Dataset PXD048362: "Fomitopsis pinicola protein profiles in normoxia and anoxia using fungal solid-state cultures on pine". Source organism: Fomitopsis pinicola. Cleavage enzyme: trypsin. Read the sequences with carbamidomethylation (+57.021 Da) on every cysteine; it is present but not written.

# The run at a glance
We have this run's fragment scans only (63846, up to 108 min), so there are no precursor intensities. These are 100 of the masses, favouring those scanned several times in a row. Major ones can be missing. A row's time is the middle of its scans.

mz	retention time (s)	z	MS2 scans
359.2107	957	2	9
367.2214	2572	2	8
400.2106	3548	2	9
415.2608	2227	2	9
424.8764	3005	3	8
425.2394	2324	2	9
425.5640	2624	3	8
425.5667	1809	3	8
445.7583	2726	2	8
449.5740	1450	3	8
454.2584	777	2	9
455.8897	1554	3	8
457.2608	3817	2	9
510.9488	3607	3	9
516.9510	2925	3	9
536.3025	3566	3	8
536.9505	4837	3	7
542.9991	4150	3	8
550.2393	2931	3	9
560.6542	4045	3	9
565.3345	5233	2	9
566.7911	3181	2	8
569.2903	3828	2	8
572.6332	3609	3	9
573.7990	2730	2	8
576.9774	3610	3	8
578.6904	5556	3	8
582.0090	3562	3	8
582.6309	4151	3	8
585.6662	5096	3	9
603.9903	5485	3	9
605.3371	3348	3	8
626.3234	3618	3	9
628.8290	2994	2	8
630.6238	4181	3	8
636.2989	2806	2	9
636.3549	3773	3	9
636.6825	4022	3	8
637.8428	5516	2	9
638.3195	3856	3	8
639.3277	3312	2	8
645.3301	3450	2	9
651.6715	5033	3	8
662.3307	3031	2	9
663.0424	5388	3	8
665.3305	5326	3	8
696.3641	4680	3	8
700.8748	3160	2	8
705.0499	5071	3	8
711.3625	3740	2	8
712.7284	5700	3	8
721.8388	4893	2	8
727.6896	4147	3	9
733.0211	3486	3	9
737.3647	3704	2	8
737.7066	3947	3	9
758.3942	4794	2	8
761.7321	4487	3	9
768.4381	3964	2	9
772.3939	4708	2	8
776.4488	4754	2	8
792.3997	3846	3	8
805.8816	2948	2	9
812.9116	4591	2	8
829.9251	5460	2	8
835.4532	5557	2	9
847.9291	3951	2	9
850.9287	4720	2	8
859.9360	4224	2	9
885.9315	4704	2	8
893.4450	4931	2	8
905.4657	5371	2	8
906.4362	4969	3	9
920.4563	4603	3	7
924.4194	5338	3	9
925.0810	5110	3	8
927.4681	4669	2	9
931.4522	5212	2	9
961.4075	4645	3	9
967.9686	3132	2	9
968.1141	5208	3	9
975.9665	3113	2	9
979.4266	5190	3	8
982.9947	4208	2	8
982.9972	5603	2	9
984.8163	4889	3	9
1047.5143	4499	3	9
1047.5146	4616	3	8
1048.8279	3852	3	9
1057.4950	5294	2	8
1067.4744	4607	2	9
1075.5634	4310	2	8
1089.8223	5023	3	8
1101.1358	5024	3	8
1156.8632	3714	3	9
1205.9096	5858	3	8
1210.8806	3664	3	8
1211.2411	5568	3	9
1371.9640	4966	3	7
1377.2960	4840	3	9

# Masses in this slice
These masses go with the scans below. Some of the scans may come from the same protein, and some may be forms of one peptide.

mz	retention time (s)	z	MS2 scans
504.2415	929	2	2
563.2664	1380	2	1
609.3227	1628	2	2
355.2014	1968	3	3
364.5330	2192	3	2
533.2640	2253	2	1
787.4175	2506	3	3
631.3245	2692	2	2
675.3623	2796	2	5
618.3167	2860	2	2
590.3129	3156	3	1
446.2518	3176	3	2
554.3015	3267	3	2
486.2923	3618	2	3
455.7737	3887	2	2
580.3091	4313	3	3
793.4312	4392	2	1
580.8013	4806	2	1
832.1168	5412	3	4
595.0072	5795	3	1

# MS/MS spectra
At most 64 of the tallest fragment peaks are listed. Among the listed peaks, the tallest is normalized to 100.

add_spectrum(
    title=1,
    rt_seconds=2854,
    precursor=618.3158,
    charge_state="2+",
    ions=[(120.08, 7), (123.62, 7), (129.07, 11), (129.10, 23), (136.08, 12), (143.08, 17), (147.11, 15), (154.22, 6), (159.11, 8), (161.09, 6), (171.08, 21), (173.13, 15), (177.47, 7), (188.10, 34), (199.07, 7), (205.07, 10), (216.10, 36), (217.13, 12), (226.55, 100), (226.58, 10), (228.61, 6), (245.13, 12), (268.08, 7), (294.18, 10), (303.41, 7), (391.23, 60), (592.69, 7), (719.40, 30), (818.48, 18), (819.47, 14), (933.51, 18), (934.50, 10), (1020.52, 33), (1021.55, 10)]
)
ID: NTSDVSQLPFK [99%]
Fragment assignments: 147.11 (y1) | 294.18 (y2) | 391.23 (y3) | 719.40 (y6) | 818.48 (y7) | 933.51 (y8) | 1020.52 (y9) | 216.10 (b2) | 129.10 (y1-H2O) | 199.07 (b2-NH3) | 188.10 (a2) | 217.13 (PF-CO internal) | 245.13 (PF internal) | 120.08 (imm F)

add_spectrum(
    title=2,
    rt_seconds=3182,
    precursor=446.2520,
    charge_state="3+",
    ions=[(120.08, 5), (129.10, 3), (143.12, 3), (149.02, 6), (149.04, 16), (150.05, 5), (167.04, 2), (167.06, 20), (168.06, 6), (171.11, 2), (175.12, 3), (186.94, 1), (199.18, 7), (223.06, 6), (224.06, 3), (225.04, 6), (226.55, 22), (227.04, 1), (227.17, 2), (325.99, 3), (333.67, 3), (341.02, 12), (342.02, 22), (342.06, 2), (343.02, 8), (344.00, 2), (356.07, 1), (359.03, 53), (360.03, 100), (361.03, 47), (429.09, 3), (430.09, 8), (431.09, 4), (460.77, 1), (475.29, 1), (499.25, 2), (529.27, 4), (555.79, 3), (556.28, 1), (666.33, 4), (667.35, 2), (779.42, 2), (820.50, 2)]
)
ID: LILSMIHGPAER [90%]
Fragment assignments: 175.12 (y1) | 529.27 (y5) | 666.33 (y6) | 333.67 (y6++) | 779.42 (y7) | 499.25 (y9++) | 555.79 (y10++) | 227.17 (b2) | 199.18 (a2)

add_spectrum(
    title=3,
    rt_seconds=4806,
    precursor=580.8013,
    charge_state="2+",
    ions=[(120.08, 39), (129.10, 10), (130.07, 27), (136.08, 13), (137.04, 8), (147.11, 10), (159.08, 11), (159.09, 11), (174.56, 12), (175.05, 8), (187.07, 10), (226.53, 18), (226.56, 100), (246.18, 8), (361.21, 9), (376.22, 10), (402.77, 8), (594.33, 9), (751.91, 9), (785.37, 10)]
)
ID: DASWNILDVK [90%]
Fragment assignments: 147.11 (y1) | 246.18 (y2) | 361.21 (y3) | 187.07 (b2) | 129.10 (y1-H2O) | 159.08 (a2) | 159.09 (imm W)

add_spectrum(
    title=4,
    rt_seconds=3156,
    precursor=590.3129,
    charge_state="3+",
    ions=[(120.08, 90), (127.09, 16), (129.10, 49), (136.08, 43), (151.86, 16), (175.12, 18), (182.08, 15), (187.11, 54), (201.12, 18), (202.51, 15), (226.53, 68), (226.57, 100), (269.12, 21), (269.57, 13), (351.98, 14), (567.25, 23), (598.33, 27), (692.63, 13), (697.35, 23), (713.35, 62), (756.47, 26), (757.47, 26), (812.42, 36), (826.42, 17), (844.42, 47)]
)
ID: DLKPENFLVDGTGHVK [90%]
Fragment assignments: 598.33 (y6) | 713.35 (y7) | 812.42 (y8) | 697.35 (b6) | 844.42 (b7) | 129.10 (y1-H2O) | 826.42 (b7-H2O) | 201.12 (a2) | 120.08 (imm F)

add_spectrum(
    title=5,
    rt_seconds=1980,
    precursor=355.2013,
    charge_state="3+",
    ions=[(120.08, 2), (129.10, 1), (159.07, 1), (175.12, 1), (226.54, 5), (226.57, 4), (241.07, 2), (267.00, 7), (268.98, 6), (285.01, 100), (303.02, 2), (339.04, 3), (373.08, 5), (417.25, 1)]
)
ID: KTNGVFELR [90%]
Fragment assignments: 175.12 (y1) | 417.25 (y3) | 120.08 (imm F)

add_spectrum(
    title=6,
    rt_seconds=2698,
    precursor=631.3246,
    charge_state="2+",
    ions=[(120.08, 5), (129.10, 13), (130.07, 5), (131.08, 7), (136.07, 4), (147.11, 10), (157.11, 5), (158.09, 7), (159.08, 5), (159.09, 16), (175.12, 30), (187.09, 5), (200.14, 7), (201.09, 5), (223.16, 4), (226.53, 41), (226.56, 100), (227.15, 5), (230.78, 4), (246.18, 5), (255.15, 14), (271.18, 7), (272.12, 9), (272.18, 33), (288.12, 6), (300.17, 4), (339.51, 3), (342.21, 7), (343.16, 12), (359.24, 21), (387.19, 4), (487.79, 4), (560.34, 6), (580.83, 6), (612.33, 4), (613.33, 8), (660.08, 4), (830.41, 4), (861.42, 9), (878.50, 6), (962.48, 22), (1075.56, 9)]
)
ID: WITGEDGTGVVK [99%]
Fragment assignments: 147.11 (y1) | 246.18 (y2) | 560.34 (y6) | 962.48 (y10) | 1075.56 (y11) | 300.17 (b2) | 129.10 (y1-H2O) | 272.18 (a2) | 288.12 (TGE internal) | 159.09 (imm W)

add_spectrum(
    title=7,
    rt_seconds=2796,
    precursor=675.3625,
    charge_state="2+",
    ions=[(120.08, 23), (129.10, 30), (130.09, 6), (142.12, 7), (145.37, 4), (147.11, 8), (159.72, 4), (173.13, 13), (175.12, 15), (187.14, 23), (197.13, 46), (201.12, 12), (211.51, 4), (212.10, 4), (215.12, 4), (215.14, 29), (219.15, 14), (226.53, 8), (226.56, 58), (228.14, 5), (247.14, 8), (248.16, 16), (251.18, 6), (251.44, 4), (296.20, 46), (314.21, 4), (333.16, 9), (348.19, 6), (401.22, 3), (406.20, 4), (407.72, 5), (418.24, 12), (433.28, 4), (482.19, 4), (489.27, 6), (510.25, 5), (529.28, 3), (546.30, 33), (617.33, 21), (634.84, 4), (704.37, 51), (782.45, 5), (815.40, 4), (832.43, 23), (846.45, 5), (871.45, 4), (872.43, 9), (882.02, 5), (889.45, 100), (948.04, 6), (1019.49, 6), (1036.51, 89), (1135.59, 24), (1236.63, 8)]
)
ID: LTRFEQSEIAR [35%]
Fragment assignments: 175.12 (y1) | 1135.59 (y9) | 1236.63 (y10) | 215.14 (b2) | 815.40 (y7-NH3) | 197.13 (b2-H2O) | 187.14 (a2) | 120.08 (imm F)

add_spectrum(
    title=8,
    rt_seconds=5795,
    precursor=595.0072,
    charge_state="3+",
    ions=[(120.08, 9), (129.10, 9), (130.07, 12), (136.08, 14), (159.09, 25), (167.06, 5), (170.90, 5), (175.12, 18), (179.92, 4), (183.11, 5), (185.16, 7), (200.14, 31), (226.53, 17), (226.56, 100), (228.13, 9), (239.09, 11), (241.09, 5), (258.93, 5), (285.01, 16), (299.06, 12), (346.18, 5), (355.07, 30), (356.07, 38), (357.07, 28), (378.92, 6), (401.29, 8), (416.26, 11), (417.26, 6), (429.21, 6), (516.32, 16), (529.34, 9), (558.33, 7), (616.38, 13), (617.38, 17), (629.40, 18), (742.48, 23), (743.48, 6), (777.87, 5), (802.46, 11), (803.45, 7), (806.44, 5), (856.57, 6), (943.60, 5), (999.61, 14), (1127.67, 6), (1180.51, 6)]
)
ID: unassigned

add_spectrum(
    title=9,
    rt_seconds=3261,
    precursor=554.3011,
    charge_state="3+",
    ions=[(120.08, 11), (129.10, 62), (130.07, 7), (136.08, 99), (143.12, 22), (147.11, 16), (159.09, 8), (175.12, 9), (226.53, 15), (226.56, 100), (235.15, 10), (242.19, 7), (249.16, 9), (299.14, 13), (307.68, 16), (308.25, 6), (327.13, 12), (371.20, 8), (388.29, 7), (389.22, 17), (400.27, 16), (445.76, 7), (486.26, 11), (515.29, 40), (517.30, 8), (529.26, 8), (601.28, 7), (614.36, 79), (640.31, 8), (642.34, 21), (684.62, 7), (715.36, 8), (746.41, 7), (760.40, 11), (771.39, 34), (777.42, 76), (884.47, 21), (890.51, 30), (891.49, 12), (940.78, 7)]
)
ID: GLKDDLELYVDRPK [99%]
Fragment assignments: 147.11 (y1) | 400.27 (y3) | 515.29 (y4) | 614.36 (y5) | 307.68 (y5++) | 777.42 (y6) | 389.22 (y6++) | 890.51 (y7) | 445.76 (y7++) | 529.26 (b5) | 642.34 (b6) | 771.39 (b7) | 884.47 (b8) | 129.10 (y1-H2O) | 760.40 (y6-NH3) | 143.12 (a2) | 242.19 (LK internal) | 371.20 (VDR internal) | 136.08 (imm Y)

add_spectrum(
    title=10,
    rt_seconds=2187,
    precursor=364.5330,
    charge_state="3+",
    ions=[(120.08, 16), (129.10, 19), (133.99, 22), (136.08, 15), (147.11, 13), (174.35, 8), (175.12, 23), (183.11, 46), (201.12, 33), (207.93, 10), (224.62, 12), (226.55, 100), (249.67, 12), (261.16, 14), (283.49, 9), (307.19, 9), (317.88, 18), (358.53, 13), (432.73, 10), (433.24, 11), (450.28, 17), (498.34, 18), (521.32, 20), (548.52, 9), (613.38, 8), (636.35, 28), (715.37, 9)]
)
ID: QVDLDAFKR [99%]
Fragment assignments: 175.12 (y1) | 450.28 (y3) | 521.32 (y4) | 261.16 (y4++) | 636.35 (y5) | 432.73 (y7++) | 358.53 (parent-H2O+++) | 120.08 (imm F)

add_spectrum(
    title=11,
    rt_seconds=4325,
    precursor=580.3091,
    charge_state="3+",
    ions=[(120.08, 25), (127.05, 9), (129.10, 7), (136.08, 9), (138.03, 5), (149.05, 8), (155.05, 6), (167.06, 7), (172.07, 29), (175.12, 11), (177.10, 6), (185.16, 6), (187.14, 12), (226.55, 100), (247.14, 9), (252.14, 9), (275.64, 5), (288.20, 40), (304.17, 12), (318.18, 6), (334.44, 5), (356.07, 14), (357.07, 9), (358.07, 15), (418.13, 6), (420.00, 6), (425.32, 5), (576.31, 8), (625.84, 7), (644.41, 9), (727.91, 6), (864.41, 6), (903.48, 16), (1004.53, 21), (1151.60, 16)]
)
ID: GNIGFVFTSGDLKDIR [99%]
Fragment assignments: 175.12 (y1) | 288.20 (y2) | 644.41 (y5) | 903.48 (y8) | 1004.53 (y9) | 1151.60 (y10) | 576.31 (y10++) | 625.84 (y11++) | 172.07 (b2) | 155.05 (b2-NH3) | 304.17 (GFV internal) | 318.18 (IGF internal) | 120.08 (imm F)

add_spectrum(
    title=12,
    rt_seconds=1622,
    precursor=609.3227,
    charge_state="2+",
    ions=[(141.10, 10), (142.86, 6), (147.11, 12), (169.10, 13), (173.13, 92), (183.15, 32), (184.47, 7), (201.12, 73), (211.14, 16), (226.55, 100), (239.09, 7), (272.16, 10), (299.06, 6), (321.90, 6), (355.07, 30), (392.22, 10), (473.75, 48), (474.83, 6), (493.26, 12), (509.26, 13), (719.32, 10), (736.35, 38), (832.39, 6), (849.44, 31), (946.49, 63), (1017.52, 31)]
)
ID: SIAPLQDTSSAK [99%]
Fragment assignments: 147.11 (y1) | 392.22 (y4) | 736.35 (y7) | 849.44 (y8) | 946.49 (y9) | 473.75 (y9++) | 1017.52 (y10) | 509.26 (y10++) | 201.12 (b2) | 272.16 (b3) | 719.32 (y7-NH3) | 173.13 (a2) | 141.10 (AP-CO internal) | 169.10 (AP internal) | 183.15 (PL-CO internal) | 211.14 (PL internal)

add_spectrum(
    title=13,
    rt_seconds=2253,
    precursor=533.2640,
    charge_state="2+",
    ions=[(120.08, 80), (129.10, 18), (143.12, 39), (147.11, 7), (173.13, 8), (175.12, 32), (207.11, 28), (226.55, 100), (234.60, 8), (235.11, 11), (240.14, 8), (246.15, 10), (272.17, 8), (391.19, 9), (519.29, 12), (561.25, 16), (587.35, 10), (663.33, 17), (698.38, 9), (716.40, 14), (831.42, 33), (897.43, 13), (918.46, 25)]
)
ID: FSDEVIEAR [99%]
Fragment assignments: 175.12 (y1) | 246.15 (y2) | 587.35 (y5) | 716.40 (y6) | 831.42 (y7) | 918.46 (y8) | 235.11 (b2) | 698.38 (y6-H2O) | 207.11 (a2) | 120.08 (imm F)

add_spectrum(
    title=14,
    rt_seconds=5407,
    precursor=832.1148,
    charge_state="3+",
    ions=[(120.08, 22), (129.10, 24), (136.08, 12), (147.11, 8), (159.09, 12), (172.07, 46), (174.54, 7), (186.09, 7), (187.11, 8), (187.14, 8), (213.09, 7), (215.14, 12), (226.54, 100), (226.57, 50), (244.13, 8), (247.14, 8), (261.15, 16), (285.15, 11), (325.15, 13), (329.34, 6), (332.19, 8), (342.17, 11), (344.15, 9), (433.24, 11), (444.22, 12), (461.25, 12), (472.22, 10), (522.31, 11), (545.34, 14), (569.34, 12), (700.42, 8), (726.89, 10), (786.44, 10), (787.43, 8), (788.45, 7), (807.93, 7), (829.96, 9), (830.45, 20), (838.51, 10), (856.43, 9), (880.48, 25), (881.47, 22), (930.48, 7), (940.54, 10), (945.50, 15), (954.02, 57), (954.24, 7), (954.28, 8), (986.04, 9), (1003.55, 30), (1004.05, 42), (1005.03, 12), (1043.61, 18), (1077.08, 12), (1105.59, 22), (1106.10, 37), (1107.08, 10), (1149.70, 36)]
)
Relative to scan 11, this peptide measures about 755.42 Da heavier. The peaks in common include scan 11's b2. Shifted by that mass, divided by the ion's charge: that scan's y2 to 1043.61 (y9 here), y10++ to 954.02 (y17++ here), y11++ to 1003.55 (y18++ here).
ID: GNIGFVFTSGDLKDIRDIITANK [99%]
Fragment assignments: 147.11 (y1) | 261.15 (y2) | 332.19 (y3) | 433.24 (y4) | 1043.61 (y9) | 522.31 (y9++) | 700.42 (y12++) | 786.44 (y14++) | 829.96 (y15++) | 880.48 (y16++) | 954.02 (y17++) | 1003.55 (y18++) | 1077.08 (y19++) | 1105.59 (y20++) | 172.07 (b2) | 285.15 (b3) | 342.17 (b4) | 129.10 (y1-H2O) | 244.13 (y2-NH3) | 945.50 (y17-NH3++) | 325.15 (b4-NH3) | 472.22 (b5-NH3) | 120.08 (imm F) | 1004.05 (y18++ M+1) | 1106.10 (y20++ M+1)

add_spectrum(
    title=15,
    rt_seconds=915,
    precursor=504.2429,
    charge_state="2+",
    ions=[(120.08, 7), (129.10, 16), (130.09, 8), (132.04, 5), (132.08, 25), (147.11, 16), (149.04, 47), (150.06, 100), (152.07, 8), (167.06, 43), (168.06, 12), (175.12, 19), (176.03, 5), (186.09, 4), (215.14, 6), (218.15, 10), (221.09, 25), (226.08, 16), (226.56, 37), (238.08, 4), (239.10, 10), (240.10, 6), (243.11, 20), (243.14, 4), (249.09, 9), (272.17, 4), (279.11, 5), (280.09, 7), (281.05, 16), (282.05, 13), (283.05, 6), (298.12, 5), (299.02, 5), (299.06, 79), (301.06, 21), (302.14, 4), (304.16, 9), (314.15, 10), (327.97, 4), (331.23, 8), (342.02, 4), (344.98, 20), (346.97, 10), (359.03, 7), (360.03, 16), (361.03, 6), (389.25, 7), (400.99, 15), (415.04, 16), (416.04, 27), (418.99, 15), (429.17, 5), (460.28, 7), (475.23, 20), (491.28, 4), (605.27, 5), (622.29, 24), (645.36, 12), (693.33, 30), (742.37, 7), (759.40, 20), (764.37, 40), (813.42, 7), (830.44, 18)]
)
ID: unassigned
A peptide near this m/z would explain some peaks: NQAAFGNER, charge 2, m/z 503.74; its peaks: 175.12 (y1) | 243.11 (b2) | 304.16 (y2) | 314.15 (b3) | 475.23 (y4) | 622.29 (y5) | 693.33 (y6) | 764.37 (y7)

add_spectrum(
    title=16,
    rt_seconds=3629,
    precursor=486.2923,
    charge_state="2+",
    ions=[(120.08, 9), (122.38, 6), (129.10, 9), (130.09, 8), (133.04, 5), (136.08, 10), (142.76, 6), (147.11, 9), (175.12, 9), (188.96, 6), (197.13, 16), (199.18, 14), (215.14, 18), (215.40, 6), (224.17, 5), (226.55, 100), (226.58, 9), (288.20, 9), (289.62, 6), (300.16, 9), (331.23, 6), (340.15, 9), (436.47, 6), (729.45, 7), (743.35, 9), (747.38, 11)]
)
ID: no reliable match

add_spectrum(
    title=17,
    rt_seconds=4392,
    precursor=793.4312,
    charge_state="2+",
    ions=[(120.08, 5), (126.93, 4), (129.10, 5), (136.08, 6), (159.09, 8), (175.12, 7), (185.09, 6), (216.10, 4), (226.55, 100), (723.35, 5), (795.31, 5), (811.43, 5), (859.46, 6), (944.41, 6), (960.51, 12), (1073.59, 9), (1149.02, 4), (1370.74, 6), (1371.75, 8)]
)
ID: NTPSILTTLQENVR [90%]
Fragment assignments: 175.12 (y1) | 859.46 (y7) | 960.51 (y8) | 1073.59 (y9) | 1370.74 (y12) | 216.10 (b2) | 811.43 (b8-NH3) | 1371.75 (y12 M+1)

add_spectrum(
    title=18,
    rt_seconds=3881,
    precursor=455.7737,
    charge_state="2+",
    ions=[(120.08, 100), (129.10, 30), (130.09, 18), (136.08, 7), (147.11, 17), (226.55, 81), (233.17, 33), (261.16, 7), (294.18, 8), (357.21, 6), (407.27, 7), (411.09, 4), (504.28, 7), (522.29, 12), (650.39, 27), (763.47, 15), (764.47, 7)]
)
ID: FLKVFEK [90%]
Fragment assignments: 147.11 (y1) | 522.29 (y4) | 650.39 (y5) | 763.47 (y6) | 261.16 (b2) | 129.10 (y1-H2O) | 130.09 (y1-NH3) | 504.28 (y4-H2O) | 233.17 (a2) | 120.08 (imm F)

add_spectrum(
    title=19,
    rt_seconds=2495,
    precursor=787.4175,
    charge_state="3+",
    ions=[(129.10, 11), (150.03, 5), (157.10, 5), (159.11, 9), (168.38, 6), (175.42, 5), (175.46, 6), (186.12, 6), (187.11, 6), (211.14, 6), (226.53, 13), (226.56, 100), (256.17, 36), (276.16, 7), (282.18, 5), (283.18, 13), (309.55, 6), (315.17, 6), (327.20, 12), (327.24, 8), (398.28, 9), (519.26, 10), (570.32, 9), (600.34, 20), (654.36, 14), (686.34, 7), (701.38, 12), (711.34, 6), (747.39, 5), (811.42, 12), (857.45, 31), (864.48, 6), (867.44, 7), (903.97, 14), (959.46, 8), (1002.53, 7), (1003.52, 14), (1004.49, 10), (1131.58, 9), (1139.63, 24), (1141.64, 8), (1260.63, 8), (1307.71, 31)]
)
ID: unassigned

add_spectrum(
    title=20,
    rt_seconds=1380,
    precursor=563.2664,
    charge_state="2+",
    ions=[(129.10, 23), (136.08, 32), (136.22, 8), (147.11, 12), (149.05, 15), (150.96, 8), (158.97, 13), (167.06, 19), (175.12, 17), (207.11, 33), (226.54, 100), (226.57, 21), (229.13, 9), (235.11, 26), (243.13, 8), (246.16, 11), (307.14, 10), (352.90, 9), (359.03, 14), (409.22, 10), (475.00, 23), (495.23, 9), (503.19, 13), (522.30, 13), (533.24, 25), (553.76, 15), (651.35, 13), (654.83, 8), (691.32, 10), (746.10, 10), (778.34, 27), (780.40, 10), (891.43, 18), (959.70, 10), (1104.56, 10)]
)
ID: AYLSGTPECK [99%]
Fragment assignments: 147.11 (y1) | 307.14 (y2) | 533.24 (y4) | 691.32 (y6) | 778.34 (y7) | 891.43 (y8) | 235.11 (b2) | 129.10 (y1-H2O) | 207.11 (a2) | 136.08 (imm Y)

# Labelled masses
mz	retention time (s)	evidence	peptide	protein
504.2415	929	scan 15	no label	-
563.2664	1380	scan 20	AYLSGTPECK	Clathrin adaptor mu subunit (S8F7H6)
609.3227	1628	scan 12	SIAPLQDTSSAK	Peptidase M1 leukotriene A4 hydrolase/aminopeptidase C-terminal domain-containing protein (S8FMY8)
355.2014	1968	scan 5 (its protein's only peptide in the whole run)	KTNGVFELR	Sterol-binding-like protein (A0A165T7L2) (rests on one peptide)
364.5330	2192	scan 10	QVDLDAFKR	Acyl-CoA dehydrogenase/oxidase C-terminal domain-containing protein (S8EQS4)
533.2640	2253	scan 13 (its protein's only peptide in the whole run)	FSDEVIEAR	Sorting nexin-3 (A0A165M897) (rests on one peptide)
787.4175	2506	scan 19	no label	-
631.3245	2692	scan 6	WITGEDGTGVVK	Peptidase M1 leukotriene A4 hydrolase/aminopeptidase C-terminal domain-containing protein (S8FMY8)
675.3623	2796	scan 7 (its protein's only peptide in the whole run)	LTRFEQSEIAR (only a guess)	Uncharacterized protein (S8FXG9), if the peptide is right (rests on one peptide)
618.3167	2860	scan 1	NTSDVSQLPFK	Peptidase M1 leukotriene A4 hydrolase/aminopeptidase C-terminal domain-containing protein (S8FMY8)
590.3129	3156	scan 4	DLKPENFLVDGTGHVK	non-specific serine/threonine protein kinase (S8FMZ4)
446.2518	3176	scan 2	LILSMIHGPAER	Peptidase M1 leukotriene A4 hydrolase/aminopeptidase C-terminal domain-containing protein (S8FMY8)
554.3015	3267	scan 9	GLKDDLELYVDRPK	Peptidase M1 leukotriene A4 hydrolase/aminopeptidase C-terminal domain-containing protein (S8FMY8)
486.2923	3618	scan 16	no label	-
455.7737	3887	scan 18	FLKVFEK	Clathrin adaptor mu subunit (S8F7H6)
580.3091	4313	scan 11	GNIGFVFTSGDLKDIR	60S acidic ribosomal protein P0 (A0A165TLM8)
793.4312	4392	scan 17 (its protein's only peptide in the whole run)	NTPSILTTLQENVR	serine C-palmitoyltransferase (S8EAC5) (rests on one peptide)
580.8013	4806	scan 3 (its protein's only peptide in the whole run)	DASWNILDVK	Piwi domain-containing protein (S8DWH4) (rests on one peptide)
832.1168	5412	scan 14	GNIGFVFTSGDLKDIRDIITANK	60S acidic ribosomal protein P0 (A0A165TLM8)
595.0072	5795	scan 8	no label	-

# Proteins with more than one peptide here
- Scans 1, 2, 6, 9 and 12: 5 peptides of Peptidase M1 leukotriene A4 hydrolase/aminopeptidase C-terminal domain-containing protein (FOMPIDRAFT_1163900, S8FMY8, Fomitopsis schrenkii). These scans cover residues 142-153, 339-350, 360-373, 498-508 and 582-593 of its 640 residues.
- Scans 11 and 14: 2 peptides of 60S acidic ribosomal protein P0 (DAEQUDRAFT_721688, A0A165TLM8, Daedalea quercina). These scans cover residues 82-104 of its 314 residues.
- Scans 18 and 20: 2 peptides of Clathrin adaptor mu subunit (FOMPIDRAFT_151657, S8F7H6, Fomitopsis schrenkii). These scans cover residues 203-212 and 395-401 of its 424 residues.